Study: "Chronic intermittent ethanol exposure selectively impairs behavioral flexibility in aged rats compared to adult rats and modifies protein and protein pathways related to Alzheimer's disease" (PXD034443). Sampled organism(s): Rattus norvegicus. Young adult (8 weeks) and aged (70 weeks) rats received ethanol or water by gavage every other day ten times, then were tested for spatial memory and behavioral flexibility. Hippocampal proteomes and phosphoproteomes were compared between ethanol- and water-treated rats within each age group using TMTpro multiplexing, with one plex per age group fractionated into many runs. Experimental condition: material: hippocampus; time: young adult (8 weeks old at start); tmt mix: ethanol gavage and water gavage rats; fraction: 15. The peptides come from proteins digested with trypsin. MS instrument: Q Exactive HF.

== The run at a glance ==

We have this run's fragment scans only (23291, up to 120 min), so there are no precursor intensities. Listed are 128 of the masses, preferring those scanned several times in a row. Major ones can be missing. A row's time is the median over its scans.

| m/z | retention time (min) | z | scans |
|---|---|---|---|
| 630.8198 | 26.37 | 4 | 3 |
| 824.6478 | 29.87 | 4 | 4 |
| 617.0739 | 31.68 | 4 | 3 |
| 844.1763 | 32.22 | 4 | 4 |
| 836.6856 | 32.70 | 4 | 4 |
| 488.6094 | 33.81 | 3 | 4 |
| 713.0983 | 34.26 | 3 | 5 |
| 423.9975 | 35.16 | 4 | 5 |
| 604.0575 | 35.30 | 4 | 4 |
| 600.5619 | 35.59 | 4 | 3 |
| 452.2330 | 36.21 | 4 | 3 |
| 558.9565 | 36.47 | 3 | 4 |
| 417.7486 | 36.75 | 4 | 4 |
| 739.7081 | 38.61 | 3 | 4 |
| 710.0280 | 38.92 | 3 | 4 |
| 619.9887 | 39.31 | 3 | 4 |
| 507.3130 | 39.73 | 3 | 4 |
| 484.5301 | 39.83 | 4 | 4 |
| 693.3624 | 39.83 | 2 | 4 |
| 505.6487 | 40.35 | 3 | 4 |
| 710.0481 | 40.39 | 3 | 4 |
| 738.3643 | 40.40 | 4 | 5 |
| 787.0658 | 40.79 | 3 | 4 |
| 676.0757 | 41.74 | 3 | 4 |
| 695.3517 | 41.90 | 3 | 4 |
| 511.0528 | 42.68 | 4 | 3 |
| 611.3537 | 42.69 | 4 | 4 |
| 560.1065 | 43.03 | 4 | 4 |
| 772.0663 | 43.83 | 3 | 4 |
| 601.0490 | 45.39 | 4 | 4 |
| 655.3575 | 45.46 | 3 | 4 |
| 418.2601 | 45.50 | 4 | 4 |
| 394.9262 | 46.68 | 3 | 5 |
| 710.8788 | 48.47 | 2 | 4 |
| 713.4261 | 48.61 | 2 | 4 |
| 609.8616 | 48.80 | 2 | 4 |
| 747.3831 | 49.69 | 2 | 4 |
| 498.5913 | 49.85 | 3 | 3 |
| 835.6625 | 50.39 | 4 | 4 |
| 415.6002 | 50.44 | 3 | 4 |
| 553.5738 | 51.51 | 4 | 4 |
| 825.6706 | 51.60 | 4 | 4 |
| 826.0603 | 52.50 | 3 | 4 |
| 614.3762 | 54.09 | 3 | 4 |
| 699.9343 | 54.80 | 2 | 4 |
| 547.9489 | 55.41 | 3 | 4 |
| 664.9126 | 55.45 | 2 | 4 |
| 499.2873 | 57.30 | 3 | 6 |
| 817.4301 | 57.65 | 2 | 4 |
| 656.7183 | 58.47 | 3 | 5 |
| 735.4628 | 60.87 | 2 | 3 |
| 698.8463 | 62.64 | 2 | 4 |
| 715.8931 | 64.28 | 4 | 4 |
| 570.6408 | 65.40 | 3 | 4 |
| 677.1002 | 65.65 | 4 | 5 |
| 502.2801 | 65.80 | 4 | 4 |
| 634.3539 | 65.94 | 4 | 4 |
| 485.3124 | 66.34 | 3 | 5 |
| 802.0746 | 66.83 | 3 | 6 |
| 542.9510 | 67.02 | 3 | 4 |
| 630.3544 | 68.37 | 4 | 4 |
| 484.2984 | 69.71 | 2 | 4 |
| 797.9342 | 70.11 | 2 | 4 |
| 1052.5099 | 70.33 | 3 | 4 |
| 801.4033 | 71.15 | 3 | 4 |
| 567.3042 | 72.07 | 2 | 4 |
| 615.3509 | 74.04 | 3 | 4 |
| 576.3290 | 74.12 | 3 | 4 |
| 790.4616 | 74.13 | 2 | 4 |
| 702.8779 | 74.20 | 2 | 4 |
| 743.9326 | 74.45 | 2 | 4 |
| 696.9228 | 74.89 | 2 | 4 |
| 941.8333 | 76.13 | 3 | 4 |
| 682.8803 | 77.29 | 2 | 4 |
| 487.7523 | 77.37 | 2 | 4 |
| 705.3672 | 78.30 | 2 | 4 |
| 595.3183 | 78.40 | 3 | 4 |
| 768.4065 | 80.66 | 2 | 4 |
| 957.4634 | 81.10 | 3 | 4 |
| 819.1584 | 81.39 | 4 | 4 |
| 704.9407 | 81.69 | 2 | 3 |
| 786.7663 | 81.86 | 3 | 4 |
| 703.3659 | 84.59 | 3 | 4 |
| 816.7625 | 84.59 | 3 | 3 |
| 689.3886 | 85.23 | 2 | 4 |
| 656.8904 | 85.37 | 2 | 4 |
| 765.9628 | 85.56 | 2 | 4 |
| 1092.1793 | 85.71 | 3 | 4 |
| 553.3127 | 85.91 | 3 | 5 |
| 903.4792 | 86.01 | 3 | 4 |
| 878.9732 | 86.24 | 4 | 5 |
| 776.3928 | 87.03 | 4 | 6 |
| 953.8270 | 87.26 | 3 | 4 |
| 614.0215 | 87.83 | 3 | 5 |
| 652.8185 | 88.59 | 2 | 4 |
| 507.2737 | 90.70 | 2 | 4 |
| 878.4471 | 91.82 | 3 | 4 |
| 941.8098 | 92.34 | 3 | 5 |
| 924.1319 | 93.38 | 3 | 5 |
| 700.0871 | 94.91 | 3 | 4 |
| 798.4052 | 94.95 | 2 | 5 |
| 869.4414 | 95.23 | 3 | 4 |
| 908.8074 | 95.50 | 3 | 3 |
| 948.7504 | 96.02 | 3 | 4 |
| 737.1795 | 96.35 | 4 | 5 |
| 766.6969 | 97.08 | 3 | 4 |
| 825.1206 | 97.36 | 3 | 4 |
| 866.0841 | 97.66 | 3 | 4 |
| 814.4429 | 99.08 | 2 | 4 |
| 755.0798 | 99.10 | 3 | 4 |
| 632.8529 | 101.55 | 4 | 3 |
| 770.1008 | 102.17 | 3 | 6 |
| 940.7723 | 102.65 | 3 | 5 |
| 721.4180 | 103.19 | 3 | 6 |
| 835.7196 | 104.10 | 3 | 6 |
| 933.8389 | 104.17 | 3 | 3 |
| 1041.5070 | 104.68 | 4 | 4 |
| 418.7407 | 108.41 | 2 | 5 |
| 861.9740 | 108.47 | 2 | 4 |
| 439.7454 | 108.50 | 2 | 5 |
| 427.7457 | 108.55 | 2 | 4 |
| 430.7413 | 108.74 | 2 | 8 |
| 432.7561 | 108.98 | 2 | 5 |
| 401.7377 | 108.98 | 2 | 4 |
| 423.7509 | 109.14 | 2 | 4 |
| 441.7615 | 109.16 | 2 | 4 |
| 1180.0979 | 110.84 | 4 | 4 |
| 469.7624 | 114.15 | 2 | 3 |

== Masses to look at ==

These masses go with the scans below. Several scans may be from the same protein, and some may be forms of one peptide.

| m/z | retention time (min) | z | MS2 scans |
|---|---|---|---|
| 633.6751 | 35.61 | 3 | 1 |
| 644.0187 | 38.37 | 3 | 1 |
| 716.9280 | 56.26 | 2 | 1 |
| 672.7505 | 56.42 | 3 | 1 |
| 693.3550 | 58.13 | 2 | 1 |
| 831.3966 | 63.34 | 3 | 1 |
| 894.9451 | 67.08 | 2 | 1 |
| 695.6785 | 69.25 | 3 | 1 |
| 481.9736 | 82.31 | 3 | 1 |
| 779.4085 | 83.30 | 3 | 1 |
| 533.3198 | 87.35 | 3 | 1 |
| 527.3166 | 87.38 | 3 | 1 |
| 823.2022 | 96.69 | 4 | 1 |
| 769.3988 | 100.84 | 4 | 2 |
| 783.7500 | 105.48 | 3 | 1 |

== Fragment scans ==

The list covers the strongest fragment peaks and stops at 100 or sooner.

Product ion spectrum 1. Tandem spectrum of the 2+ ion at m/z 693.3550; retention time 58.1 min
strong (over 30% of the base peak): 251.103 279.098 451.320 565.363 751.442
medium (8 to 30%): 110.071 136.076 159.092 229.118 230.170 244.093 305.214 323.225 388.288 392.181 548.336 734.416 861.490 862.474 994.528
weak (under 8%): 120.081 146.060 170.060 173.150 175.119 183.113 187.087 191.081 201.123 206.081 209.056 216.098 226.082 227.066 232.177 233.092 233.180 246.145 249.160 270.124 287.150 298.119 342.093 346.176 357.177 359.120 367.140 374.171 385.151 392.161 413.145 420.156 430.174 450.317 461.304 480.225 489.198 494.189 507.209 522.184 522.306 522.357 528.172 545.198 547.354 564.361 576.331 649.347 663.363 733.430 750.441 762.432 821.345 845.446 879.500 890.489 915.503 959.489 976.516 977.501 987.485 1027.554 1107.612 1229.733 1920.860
Peak assignments: 451.320 is y1, 565.363 is y2, 751.442 is y3, 879.500 is y4, 994.528 is y5, 1107.612 is y6, 279.098 is b2, 392.181 is b3, 507.209 is b4, 821.345 is b6, 547.354 is y2-H2O, 548.336 is y2-NH3, 733.430 is y3-H2O, 734.416 is y3-NH3, 861.490 is y4-H2O, 862.474 is y4-NH3, 976.516 is y5-H2O, 977.501 is y5-NH3, 374.171 is b3-H2O, 489.198 is b4-H2O, 251.103 is a2, 201.123 is internal-ID-CO, 216.098 is internal-DQ-CO, 229.118 is internal-ID, 244.093 is internal-DQ, 357.177 is internal-IDQ, 430.174 is internal-DQW, 136.076 is immonium Y, 159.092 is immonium W, 305.214 is whole tag
First choice: DYIDQWNK(tmtpro), probability 99%

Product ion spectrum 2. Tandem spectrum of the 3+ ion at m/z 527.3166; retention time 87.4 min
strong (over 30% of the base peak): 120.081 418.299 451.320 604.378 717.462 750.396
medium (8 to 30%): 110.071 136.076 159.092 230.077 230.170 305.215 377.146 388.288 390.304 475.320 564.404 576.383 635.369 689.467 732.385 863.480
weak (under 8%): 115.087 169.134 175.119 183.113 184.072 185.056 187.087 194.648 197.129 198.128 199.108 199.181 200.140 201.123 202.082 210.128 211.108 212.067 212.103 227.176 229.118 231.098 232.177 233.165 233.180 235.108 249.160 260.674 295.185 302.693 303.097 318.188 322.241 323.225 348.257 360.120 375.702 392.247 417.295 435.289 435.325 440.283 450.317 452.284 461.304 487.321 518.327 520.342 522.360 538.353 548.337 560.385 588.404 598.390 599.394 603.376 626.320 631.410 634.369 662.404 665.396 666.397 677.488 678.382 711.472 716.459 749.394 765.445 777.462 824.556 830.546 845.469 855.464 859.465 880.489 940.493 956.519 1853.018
Peak assignments: 451.320 is y1, 520.342 is y2, 260.674 is y2++, 635.369 is y3, 318.188 is y3++, 750.396 is y4, 375.702 is y4++, 863.480 is y5, 418.299 is b1, 604.378 is b2, 717.462 is b3, 830.546 is b4, 732.385 is y4-H2O, 845.469 is y5-H2O, 390.304 is a1, 576.383 is a2, 689.467 is a3, 185.056 is internal-DS(-h2o), 199.181 is internal-LL-CO, 201.123 is internal-LD-CO, 227.176 is internal-LL, 229.118 is internal-LD, 159.092 is immonium W, 305.215 is whole tag
First choice: (tmtpro)-LWLLDDS(-h2o)K(tmtpro), probability 60%; else (tmtpro)-LWLLDD(-h2o)SK(tmtpro), probability 30%
The site of the modification is ambiguous.

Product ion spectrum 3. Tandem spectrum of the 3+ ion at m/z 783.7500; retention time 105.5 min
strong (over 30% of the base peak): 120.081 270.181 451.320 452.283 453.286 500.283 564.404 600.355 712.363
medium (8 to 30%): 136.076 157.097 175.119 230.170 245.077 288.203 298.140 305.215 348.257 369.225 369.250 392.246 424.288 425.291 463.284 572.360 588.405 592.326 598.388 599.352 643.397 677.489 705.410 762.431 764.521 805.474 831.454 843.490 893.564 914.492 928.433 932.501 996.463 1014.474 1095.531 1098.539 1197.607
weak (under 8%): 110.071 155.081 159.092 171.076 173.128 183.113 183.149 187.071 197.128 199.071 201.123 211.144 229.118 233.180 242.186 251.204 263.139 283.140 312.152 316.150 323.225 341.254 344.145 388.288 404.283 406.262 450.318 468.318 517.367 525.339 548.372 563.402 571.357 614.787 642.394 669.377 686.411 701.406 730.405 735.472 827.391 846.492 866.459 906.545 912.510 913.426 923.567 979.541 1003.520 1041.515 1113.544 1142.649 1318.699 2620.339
Peak assignments: 451.320 is y1, 564.404 is y2, 677.489 is y3, 764.521 is y4, 893.564 is y5, 392.246 is b1, 463.284 is b2, 592.326 is b3, 705.410 is b4, 762.431 is b5, 913.426 is b6, 1014.474 is b7, 1113.544 is b8, 996.463 is b7-H2O, 1095.531 is b8-H2O, 298.140 is internal-TVD-H2O, 316.150 is internal-TVD, 344.145 is internal-VDE, 305.215 is whole tag
First choice: (tmtpro)-SAELGC(triox)TVDEVESLIK(tmtpro), probability 90%

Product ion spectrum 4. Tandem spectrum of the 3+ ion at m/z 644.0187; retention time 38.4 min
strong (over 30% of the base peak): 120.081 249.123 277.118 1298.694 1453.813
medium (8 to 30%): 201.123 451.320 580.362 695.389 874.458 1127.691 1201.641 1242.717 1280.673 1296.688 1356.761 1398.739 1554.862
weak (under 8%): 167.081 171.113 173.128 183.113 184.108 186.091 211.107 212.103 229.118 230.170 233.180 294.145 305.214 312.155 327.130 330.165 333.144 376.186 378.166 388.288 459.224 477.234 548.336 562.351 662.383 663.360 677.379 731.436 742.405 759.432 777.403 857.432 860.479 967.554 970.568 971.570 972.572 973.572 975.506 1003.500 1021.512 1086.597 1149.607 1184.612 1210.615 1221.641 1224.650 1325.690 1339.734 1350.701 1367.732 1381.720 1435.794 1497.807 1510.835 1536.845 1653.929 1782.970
Peak assignments: 451.320 is y1, 580.362 is y2, 695.389 is y3, 1127.691 is y4, 1242.717 is y5, 1356.761 is y6, 1453.813 is y7, 1554.862 is y8, 1653.929 is y9, 1782.970 is y10, 277.118 is b2, 376.186 is b3, 477.234 is b4, 562.351 is y2-H2O, 677.379 is y3-H2O, 1339.734 is y6-NH3, 1435.794 is y7-H2O, 1536.845 is y8-H2O, 459.224 is b4-H2O, 249.123 is a2, 173.128 is internal-VT-CO, 183.113 is internal-VT-H2O, 184.108 is internal-PN-CO, 201.123 is internal-VT, 211.107 is internal-EV-H2O, 212.103 is internal-PN, 229.118 is internal-EV, 312.155 is internal-EVT-H2O, 327.130 is internal-PND, 330.165 is internal-EVT, 548.336 is internal-DK(tmtpro), 662.383 is internal-NDK(tmtpro), 663.360 is internal-DK(tmtpro)D, 759.432 is internal-PNDK(tmtpro), 777.403 is internal-NDK(tmtpro)D, 874.458 is internal-PNDK(tmtpro)D, 1003.500 is internal-PNDK(tmtpro)DE, 120.081 is immonium F, 305.214 is whole tag
First choice: FEVTPNDK(tmtpro)DEK(tmtpro), probability 99%

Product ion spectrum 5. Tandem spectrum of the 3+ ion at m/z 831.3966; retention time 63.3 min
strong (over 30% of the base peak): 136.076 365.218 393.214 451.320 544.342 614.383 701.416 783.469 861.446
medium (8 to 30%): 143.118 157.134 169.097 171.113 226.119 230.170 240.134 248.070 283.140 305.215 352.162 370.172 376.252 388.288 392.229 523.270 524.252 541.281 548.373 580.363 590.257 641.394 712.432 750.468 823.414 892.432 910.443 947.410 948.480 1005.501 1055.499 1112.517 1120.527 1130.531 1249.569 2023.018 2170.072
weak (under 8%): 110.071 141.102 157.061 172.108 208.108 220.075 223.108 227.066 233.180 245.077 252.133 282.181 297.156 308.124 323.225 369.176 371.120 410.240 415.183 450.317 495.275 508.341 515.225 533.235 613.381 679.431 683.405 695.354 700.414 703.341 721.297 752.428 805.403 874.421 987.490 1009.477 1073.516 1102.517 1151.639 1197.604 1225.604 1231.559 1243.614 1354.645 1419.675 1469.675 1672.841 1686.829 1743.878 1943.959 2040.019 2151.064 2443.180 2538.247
Peak assignments: 451.320 is y1, 614.383 is y2, 701.416 is y3, 861.446 is y4, 948.480 is y5, 1005.501 is y6, 1120.527 is y7, 1249.569 is y8, 1419.675 is y10, 226.119 is b2, 297.156 is b3, 410.240 is b4, 541.281 is b5, 695.354 is b7, 823.414 is b8, 910.443 is b9, 1073.516 is b10, 1130.531 is b11, 1243.614 is b12, 683.405 is y3-H2O, 987.490 is y6-H2O, 1102.517 is y7-H2O, 1231.559 is y8-H2O, 208.108 is b2-H2O, 392.229 is b4-H2O, 393.214 is b4-NH3, 523.270 is b5-H2O, 524.252 is b5-NH3, 805.403 is b8-H2O, 892.432 is b9-H2O, 1055.499 is b10-H2O, 1112.517 is b11-H2O, 1225.604 is b12-H2O, 1354.645 is b13-H2O, 1469.675 is b14-H2O, 141.102 is internal-PA-CO, 143.118 is internal-GL-CO, 169.097 is internal-PA, 171.113 is internal-GL, 220.075 is internal-SC(cam)-CO, 227.066 is internal-ED-H2O, 245.077 is internal-ED, 248.070 is internal-SC(cam), 282.181 is internal-PAI, 283.140 is internal-PGQ, 308.124 is internal-SYG, 370.172 is internal-PGQS, 415.183 is internal-GLED, 533.235 is internal-PGQSY, 590.257 is internal-PGQSYG, 136.076 is immonium Y, 305.215 is whole tag
First choice: QPAIMPGQSYGLEDGSC(cam)SYK(tmtpro), probability 99%

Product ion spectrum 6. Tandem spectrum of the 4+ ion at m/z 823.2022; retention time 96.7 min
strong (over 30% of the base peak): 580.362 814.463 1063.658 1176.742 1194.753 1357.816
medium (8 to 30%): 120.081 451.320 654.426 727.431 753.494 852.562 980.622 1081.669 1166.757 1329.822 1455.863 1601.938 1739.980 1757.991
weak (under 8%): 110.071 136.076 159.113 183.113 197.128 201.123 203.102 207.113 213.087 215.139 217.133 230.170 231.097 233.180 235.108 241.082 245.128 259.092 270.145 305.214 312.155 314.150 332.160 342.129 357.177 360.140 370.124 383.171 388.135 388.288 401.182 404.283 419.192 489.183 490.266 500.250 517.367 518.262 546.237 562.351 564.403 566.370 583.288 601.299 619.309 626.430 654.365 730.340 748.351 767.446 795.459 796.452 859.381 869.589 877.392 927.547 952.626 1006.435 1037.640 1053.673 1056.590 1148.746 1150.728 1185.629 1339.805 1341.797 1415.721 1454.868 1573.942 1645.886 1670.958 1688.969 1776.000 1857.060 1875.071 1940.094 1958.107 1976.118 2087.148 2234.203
Peak assignments: 451.320 is y1, 580.362 is y2, 727.431 is y3, 814.463 is y4, 927.547 is y5, 1056.590 is y6, 1185.629 is y7, 1415.721 is y9, 404.283 is b1, 517.367 is b2, 654.426 is b3, 753.494 is b4, 852.562 is b5, 980.622 is b6, 1081.669 is b7, 1194.753 is b8, 1357.816 is b9, 1454.868 is b10, 1601.938 is b11, 1688.969 is b12, 1776.000 is b13, 1875.071 is b14, 1976.118 is b15, 2234.203 is b17, 562.351 is y2-H2O, 796.452 is y4-H2O, 1063.658 is b7-H2O, 1176.742 is b8-H2O, 1339.805 is b9-H2O, 1670.958 is b12-H2O, 1757.991 is b13-H2O, 1857.060 is b14-H2O, 1958.107 is b15-H2O, 2087.148 is b16-H2O, 626.430 is a3, 952.626 is a6, 1053.673 is a7, 1166.757 is a8, 1329.822 is a9, 1573.942 is a11, 183.113 is internal-VT-H2O, 197.128 is internal-TL-H2O, 201.123 is internal-VT, 203.102 is internal-TE-CO, 207.113 is internal-FS-CO, 213.087 is internal-TE-H2O, 215.139 is internal-TL, 217.133 is internal-PF-CO, 231.097 is internal-TE, 235.108 is internal-FS, 241.082 is internal-EE-H2O, 245.128 is internal-PF, 259.092 is internal-EE, 314.150 is internal-PFS-H2O, 332.160 is internal-PFS, 342.129 is internal-TEE-H2O, 360.140 is internal-TEE, 370.124 is internal-EEE-H2O, 388.135 is internal-EEE, 419.192 is internal-PFSS, 489.183 is internal-TEEE, 518.262 is internal-PFSSV, 619.309 is internal-PFSSVT, 110.071 is immonium H, 120.081 is immonium F, 136.076 is immonium Y, 305.214 is whole tag
First choice: (tmtpro)-VLHVVQTLYPFSSVTEEELSFEK(tmtpro), probability 99%

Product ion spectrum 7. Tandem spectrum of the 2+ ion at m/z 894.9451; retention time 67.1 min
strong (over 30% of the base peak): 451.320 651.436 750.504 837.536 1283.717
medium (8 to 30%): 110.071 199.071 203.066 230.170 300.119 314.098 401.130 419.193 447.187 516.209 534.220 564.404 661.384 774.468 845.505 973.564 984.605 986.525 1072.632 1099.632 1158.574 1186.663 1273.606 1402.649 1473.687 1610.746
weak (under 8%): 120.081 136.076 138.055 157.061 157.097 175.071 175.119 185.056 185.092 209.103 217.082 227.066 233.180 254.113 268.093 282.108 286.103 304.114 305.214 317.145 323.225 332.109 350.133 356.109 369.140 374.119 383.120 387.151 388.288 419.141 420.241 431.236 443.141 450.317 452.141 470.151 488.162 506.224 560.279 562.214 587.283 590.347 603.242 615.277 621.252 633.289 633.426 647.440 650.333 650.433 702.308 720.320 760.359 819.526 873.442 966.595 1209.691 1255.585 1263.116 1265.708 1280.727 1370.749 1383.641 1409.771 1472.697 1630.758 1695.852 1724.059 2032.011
Peak assignments: 451.320 is y1, 564.404 is y2, 651.436 is y3, 750.504 is y4, 837.536 is y5, 984.605 is y6, 1099.632 is y7, 1186.663 is y8, 1283.717 is y9, 1370.749 is y10, 203.066 is b2, 332.109 is b3, 419.141 is b4, 633.426 is y3-H2O, 819.526 is y5-H2O, 966.595 is y6-H2O, 1265.708 is y9-H2O, 185.056 is b2-H2O, 314.098 is b3-H2O, 401.130 is b4-H2O, 488.162 is b5-H2O, 175.071 is a2, 304.114 is a3, 157.097 is internal-SP-CO, 185.092 is internal-SP, 199.071 is internal-SE-H2O, 217.082 is internal-SE, 282.108 is internal-PSD-H2O, 300.119 is internal-PSD, 350.133 is internal-SDF, 387.151 is internal-SPSD, 447.187 is internal-PSDF, 534.220 is internal-PSDFS, 633.289 is internal-PSDFSV, 120.081 is immonium F, 305.214 is whole tag
First choice: DSESSPSDFSVSLK(tmtpro), probability 99%

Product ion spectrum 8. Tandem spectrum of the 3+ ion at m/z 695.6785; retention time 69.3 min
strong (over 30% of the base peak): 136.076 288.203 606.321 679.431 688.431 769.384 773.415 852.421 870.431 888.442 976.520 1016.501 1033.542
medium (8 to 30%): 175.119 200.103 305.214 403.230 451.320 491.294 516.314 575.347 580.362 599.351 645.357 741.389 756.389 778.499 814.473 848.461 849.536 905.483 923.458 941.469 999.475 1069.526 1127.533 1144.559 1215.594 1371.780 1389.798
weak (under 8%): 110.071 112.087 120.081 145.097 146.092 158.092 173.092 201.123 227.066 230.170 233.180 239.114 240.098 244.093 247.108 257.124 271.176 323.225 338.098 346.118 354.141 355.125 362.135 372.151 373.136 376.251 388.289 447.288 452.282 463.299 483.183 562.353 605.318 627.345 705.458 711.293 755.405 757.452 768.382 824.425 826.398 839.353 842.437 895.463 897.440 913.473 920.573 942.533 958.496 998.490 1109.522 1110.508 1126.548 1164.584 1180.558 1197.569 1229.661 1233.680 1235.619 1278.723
Peak assignments: 175.119 is y1, 288.203 is y2, 403.230 is y3, 516.314 is y4, 645.357 is y5, 773.415 is y6, 888.442 is y7, 1016.501 is y8, 1144.559 is y9, 1215.594 is y10, 491.294 is b1, 606.321 is b2, 769.384 is b3, 870.431 is b4, 941.469 is b5, 1069.526 is b6, 158.092 is y1-NH3, 271.176 is y2-NH3, 627.345 is y5-H2O, 755.405 is y6-H2O, 756.389 is y6-NH3, 998.490 is y8-H2O, 999.475 is y8-NH3, 1126.548 is y9-H2O, 1127.533 is y9-NH3, 852.421 is b4-H2O, 923.458 is b5-H2O, 1180.558 is b7-NH3, 463.299 is a1, 741.389 is a3, 842.437 is a4, 913.473 is a5, 145.097 is internal-TA-CO, 173.092 is internal-TA, 200.103 is internal-AQ, 244.093 is internal-QD, 257.124 is internal-QQ, 355.125 is internal-DQE-H2O, 372.151 is internal-QQD, 373.136 is internal-DQE, 112.087 is immonium R-NH3, 136.076 is immonium Y, 305.214 is whole tag
First choice: (tmtpro)-WDYTAQQDQELDIR, probability 99%

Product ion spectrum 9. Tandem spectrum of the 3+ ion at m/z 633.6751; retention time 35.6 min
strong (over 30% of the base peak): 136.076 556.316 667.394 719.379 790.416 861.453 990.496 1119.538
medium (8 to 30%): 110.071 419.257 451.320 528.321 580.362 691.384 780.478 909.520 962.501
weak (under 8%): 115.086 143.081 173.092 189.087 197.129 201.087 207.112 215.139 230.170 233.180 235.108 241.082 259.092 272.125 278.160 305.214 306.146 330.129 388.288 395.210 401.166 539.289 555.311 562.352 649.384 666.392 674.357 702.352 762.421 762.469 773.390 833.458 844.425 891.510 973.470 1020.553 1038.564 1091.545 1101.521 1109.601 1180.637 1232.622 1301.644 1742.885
Peak assignments: 451.320 is y1, 580.362 is y2, 667.394 is y3, 780.478 is y4, 909.520 is y5, 1038.564 is y6, 1109.601 is y7, 1180.637 is y8, 419.257 is b1, 556.316 is b2, 719.379 is b3, 790.416 is b4, 861.453 is b5, 990.496 is b6, 1119.538 is b7, 1232.622 is b8, 562.352 is y2-H2O, 649.384 is y3-H2O, 762.469 is y4-H2O, 891.510 is y5-H2O, 1020.553 is y6-H2O, 539.289 is b2-NH3, 702.352 is b3-NH3, 773.390 is b4-NH3, 844.425 is b5-NH3, 973.470 is b6-NH3, 1101.521 is b7-H2O, 1301.644 is b9-H2O, 528.321 is a2, 691.384 is a3, 762.421 is a4, 833.458 is a5, 962.501 is a6, 1091.545 is a7, 115.086 is internal-AA-CO, 143.081 is internal-AA, 173.092 is internal-AE-CO, 201.087 is internal-AE, 207.112 is internal-YA-CO, 235.108 is internal-YA, 241.082 is internal-EE-H2O, 259.092 is internal-EE, 272.125 is internal-AAE, 306.146 is internal-YAA, 330.129 is internal-AEE, 401.166 is internal-AAEE, 110.071 is immonium H, 136.076 is immonium Y, 305.214 is whole tag
First choice: (tmtpro)-NHYAAEEISEK(tmtpro), probability 99%

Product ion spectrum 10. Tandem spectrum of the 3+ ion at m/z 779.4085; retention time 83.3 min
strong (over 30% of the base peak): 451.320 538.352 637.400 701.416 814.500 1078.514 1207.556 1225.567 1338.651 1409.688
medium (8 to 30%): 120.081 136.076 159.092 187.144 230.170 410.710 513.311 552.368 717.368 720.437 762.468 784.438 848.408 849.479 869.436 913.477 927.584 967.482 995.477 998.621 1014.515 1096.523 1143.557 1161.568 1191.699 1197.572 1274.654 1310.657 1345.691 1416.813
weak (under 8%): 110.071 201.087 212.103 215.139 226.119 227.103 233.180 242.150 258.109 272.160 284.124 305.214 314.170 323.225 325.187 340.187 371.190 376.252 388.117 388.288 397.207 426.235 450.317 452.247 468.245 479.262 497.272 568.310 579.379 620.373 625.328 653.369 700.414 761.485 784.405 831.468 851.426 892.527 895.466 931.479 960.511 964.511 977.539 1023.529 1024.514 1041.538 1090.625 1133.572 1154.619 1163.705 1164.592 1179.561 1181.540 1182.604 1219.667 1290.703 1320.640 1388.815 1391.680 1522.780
Peak assignments: 451.320 is y1, 637.400 is y2, 784.438 is y3, 913.477 is y4, 1041.538 is y5, 1154.619 is y6, 215.139 is b2, 272.160 is b3, 869.436 is b10, 1182.604 is b13, 620.373 is y2-NH3, 720.437 is y3-CH4SO, 849.479 is y4-CH4SO, 895.466 is y4-H2O, 977.539 is y5-CH4SO, 1023.529 is y5-H2O, 1024.514 is y5-NH3, 1090.625 is y6-CH4SO, 1219.667 is y7-CH4SO, 1290.703 is y8-CH4SO, 426.235 is b5-H2O, 497.272 is b6-H2O, 568.310 is b7-H2O, 625.328 is b8-H2O, 851.426 is b10-H2O, 964.511 is b11-H2O, 1164.592 is b13-H2O, 187.144 is a2, 226.119 is internal-AGP, 284.124 is internal-GPE, 314.170 is internal-ELA, 340.187 is internal-PEL, 371.190 is internal-ELQ, 397.207 is internal-GPEL, 159.092 is immonium W, 305.214 is whole tag
First choice: TLGTAAAGPELAELQEM(ox)WK(tmtpro), probability 99%

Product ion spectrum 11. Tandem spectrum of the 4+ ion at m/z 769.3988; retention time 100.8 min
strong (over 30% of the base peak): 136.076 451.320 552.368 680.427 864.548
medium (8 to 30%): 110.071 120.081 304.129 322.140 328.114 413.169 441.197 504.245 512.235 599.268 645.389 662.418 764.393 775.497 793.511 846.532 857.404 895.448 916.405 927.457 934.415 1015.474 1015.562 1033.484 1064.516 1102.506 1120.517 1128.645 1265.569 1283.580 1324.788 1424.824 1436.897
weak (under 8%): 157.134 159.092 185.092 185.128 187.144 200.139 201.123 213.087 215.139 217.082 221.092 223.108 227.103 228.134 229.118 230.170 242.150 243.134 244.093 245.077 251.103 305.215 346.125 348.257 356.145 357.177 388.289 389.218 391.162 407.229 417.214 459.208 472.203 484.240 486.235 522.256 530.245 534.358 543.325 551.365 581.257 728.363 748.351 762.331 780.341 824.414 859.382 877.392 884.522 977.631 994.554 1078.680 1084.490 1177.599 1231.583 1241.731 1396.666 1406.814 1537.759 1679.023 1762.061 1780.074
Peak assignments: 451.320 is y1, 552.368 is y2, 680.427 is y3, 793.511 is y4, 864.548 is y5, 977.631 is y6, 1078.680 is y7, 221.092 is b2, 322.140 is b3, 522.256 is b5, 748.351 is b7, 877.392 is b8, 934.415 is b9, 1033.484 is b10, 1120.517 is b11, 1283.580 is b12, 1396.666 is b13, 534.358 is y2-H2O, 662.418 is y3-H2O, 775.497 is y4-H2O, 846.532 is y5-H2O, 304.129 is b3-H2O, 417.214 is b4-H2O, 504.245 is b5-H2O, 859.382 is b8-H2O, 916.405 is b9-H2O, 1015.474 is b10-H2O, 1102.506 is b11-H2O, 1265.569 is b12-H2O, 157.134 is internal-IA-CO, 185.092 is internal-SP, 185.128 is internal-IA, 187.144 is internal-TI-CO, 200.139 is internal-NL-CO, 201.123 is internal-IS, 215.139 is internal-TI, 217.082 is internal-DE-CO, 223.108 is internal-SY-CO, 227.103 is internal-PE, 228.134 is internal-NL, 229.118 is internal-LD, 242.150 is internal-LQ, 243.134 is internal-LE, 244.093 is internal-EN, 245.077 is internal-DE, 251.103 is internal-SY, 328.114 is internal-DET-H2O, 346.125 is internal-DET, 356.145 is internal-PEE, 357.177 is internal-LEN, 413.169 is internal-PEEG, 459.208 is internal-LDET, 472.203 is internal-ENLD, 512.235 is internal-PEEGV, 599.268 is internal-PEEGVS, 136.076 is immonium Y, 305.215 is whole tag
First choice: YGTISPEEGVSYLENLDETIALQTK(tmtpro), probability 99%

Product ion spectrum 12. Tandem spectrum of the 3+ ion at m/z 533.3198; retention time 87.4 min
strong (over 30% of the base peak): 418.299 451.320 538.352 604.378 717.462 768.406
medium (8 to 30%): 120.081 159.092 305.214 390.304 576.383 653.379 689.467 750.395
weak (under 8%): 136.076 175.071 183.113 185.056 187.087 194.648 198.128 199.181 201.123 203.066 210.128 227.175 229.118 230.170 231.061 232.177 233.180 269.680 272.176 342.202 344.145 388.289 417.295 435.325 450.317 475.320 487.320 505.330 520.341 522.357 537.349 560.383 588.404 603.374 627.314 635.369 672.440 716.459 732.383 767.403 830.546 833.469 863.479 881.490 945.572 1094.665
Peak assignments: 451.320 is y1, 538.352 is y2, 269.680 is y2++, 653.379 is y3, 768.406 is y4, 881.490 is y5, 418.299 is b1, 604.378 is b2, 717.462 is b3, 830.546 is b4, 945.572 is b5, 520.341 is y2-H2O, 635.369 is y3-H2O, 750.395 is y4-H2O, 863.479 is y5-H2O, 390.304 is a1, 576.383 is a2, 689.467 is a3, 175.071 is internal-DS-CO, 185.056 is internal-DS-H2O, 199.181 is internal-LL-CO, 201.123 is internal-LD-CO, 203.066 is internal-DS, 227.175 is internal-LL, 229.118 is internal-LD, 231.061 is internal-DD, 342.202 is internal-LLD, 344.145 is internal-LDD, 159.092 is immonium W, 305.214 is whole tag
First choice: (tmtpro)-LWLLDDSK(tmtpro), probability 99%

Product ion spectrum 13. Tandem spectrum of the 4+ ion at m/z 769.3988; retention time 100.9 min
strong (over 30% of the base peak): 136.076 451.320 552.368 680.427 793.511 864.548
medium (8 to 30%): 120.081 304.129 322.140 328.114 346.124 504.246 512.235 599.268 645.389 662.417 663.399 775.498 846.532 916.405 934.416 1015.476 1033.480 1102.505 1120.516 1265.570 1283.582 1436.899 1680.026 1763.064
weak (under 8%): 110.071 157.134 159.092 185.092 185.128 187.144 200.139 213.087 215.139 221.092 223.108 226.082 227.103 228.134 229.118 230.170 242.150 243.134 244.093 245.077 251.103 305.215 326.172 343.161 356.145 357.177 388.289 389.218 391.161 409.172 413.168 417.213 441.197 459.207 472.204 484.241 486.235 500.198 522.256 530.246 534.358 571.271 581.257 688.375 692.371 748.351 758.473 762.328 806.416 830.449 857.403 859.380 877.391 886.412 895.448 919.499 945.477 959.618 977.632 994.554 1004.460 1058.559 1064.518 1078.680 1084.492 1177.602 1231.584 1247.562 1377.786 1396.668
The same precursor as scan 11 and at about the same time. Recurring here: scan 11's b13, y1, y2, y3, y4, y5, y6 and y7.
Peak assignments: 451.320 is y1, 552.368 is y2, 680.427 is y3, 793.511 is y4, 864.548 is y5, 977.632 is y6, 1078.680 is y7, 221.092 is b2, 322.140 is b3, 522.256 is b5, 748.351 is b7, 877.391 is b8, 934.416 is b9, 1033.480 is b10, 1120.516 is b11, 1283.582 is b12, 1396.668 is b13, 534.358 is y2-H2O, 662.417 is y3-H2O, 663.399 is y3-NH3, 775.498 is y4-H2O, 846.532 is y5-H2O, 959.618 is y6-H2O, 304.129 is b3-H2O, 417.213 is b4-H2O, 504.246 is b5-H2O, 859.380 is b8-H2O, 916.405 is b9-H2O, 1015.476 is b10-H2O, 1102.505 is b11-H2O, 1265.570 is b12-H2O, 157.134 is internal-IA-CO, 185.092 is internal-SP, 185.128 is internal-IA, 187.144 is internal-TI-CO, 200.139 is internal-NL-CO, 215.139 is internal-TI, 223.108 is internal-SY-CO, 226.082 is internal-EN-H2O, 227.103 is internal-PE, 228.134 is internal-NL, 229.118 is internal-LD, 242.150 is internal-LQ, 243.134 is internal-LE, 244.093 is internal-EN, 245.077 is internal-DE, 251.103 is internal-SY, 328.114 is internal-DET-H2O, 343.161 is internal-NLD, 346.124 is internal-DET, 356.145 is internal-PEE, 357.177 is internal-LEN, 413.168 is internal-PEEG, 459.207 is internal-LDET, 472.204 is internal-ENLD, 512.235 is internal-PEEGV, 599.268 is internal-PEEGVS, 136.076 is immonium Y, 305.215 is whole tag
First choice: YGTISPEEGVSYLENLDETIALQTK(tmtpro), probability 99%

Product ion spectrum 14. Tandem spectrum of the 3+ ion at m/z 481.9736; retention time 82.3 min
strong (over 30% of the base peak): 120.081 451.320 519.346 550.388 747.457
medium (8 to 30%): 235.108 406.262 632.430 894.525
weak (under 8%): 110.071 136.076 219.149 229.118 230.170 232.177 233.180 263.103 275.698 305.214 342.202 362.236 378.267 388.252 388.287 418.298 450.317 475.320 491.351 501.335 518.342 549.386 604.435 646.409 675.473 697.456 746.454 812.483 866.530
Peak assignments: 451.320 is y1, 550.388 is y2, 275.698 is y2++, 697.456 is y3, 812.483 is y4, 406.262 is b1, 519.346 is b2, 632.430 is b3, 747.457 is b4, 894.525 is b5, 501.335 is b2-H2O, 378.267 is a1, 491.351 is a2, 604.435 is a3, 866.530 is a5, 229.118 is internal-ID, 235.108 is internal-DF-CO, 263.103 is internal-DF, 342.202 is internal-LID, 120.081 is immonium F, 305.214 is whole tag
First choice: (tmtpro)-TLIDFVK(tmtpro), probability 99%

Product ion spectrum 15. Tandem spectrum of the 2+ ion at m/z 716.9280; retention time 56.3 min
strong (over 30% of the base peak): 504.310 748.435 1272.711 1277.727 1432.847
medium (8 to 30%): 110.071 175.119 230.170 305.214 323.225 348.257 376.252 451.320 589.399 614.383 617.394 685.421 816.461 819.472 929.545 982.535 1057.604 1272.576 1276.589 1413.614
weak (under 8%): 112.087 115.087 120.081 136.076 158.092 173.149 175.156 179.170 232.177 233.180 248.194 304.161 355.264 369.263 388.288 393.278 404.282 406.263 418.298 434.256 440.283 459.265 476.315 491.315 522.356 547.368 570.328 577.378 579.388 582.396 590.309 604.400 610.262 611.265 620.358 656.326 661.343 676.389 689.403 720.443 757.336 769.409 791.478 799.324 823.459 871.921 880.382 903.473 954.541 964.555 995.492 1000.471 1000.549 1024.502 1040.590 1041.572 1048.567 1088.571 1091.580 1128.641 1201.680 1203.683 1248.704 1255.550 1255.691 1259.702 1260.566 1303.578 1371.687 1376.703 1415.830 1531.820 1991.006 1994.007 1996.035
Peak assignments: 451.320 is y1, 614.383 is y2, 685.421 is y3, 816.461 is y4, 929.545 is y5, 1057.604 is y6, 376.252 is b1, 504.310 is b2, 617.394 is b3, 748.435 is b4, 819.472 is b5, 982.535 is b6, 348.257 is a1, 476.315 is a2, 589.399 is a3, 720.443 is a4, 791.478 is a5, 954.541 is a6, 1432.847 is precursor, 136.076 is immonium Y, 305.214 is whole tag
First choice: (tmtpro)-AQIMAYK(tmtpro), probability 99%

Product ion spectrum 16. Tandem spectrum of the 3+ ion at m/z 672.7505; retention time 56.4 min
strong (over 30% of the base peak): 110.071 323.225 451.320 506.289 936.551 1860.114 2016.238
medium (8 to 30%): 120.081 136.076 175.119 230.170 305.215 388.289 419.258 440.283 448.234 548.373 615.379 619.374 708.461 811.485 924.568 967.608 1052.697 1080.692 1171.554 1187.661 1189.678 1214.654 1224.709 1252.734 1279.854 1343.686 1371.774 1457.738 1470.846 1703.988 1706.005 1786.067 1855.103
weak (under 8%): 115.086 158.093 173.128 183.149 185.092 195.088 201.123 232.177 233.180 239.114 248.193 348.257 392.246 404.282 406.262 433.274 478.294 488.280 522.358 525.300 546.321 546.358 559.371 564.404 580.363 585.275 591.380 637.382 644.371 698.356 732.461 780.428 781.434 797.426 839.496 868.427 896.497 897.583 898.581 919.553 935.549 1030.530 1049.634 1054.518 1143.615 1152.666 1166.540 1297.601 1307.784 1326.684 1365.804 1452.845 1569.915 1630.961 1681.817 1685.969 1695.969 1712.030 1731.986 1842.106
Peak assignments: 451.320 is y1, 564.404 is y2, 708.461 is y4, 839.496 is y5, 936.551 is y6, 1049.634 is y7, 406.262 is b1, 967.608 is b3, 1080.692 is b4, 1365.804 is b7, 1452.845 is b8, 732.461 is y8-H2O++, 1052.697 is a4, 2016.238 is precursor, 305.215 is whole tag
First choice: (tmtpro)-TEK(tmtpro)LPMGSIK(tmtpro), probability 99%

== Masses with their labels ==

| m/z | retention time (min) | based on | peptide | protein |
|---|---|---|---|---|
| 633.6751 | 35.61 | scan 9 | (tmtpro)-NHYAAEEISEK(tmtpro) | Sptbn2 |
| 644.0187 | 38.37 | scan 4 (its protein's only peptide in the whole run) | FEVTPNDK(tmtpro)DEK(tmtpro) | Dgkb (rests on one peptide) |
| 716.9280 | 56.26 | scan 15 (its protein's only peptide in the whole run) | (tmtpro)-AQIMAYK(tmtpro) | Smarca4 (rests on one peptide) |
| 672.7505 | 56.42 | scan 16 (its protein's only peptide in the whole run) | (tmtpro)-TEK(tmtpro)LPMGSIK(tmtpro) | Ubfd1 (rests on one peptide) |
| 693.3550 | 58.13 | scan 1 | DYIDQWNK(tmtpro) | Mapk10 (or a close relative) |
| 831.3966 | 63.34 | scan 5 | QPAIMPGQSYGLEDGSC(cam)SYK(tmtpro) | Hnrnpl |
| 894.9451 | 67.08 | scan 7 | DSESSPSDFSVSLK(tmtpro) | Nck2 |
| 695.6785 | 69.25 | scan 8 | (tmtpro)-WDYTAQQDQELDIR | Nck2 |
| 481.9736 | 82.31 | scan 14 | (tmtpro)-TLIDFVK(tmtpro) | Scg3 |
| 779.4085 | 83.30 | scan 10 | TLGTAAAGPELAELQEM(ox)WK(tmtpro) | Sptbn2 |
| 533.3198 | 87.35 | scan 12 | (tmtpro)-LWLLDDSK(tmtpro) | Nck2 |
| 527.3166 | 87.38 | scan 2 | (tmtpro)-LWLLDDS(-h2o)K(tmtpro) (site uncertain) | Nck2 |
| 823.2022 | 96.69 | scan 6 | (tmtpro)-VLHVVQTLYPFSSVTEEELSFEK(tmtpro) | Nck2 |
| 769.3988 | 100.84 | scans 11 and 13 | YGTISPEEGVSYLENLDETIALQTK(tmtpro) | Scg3 |
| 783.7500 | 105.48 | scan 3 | (tmtpro)-SAELGC(triox)TVDEVESLIK(tmtpro) | Sptbn2 |

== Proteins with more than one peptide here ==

- Scans 2, 6, 7, 8 and 12: 4 peptides of Cytoplasmic protein (Nck2, A6INR5). These scans cover residues 11-24, 29-36, 196-218 and 312-325 of its 380 residues.
- Scans 3, 9 and 10: 3 peptides of Spectrin beta chain, non-erythrocytic 2 (Sptbn2, Q9QWN8). These scans cover residues 1553-1571, 1977-1987 and 2038-2053 of its 2388 residues.
- Scans 11, 13 and 14: 2 peptides of Secretogranin-3 (Scg3, P47868). These scans cover residues 308-314 and 319-343 of its 471 residues.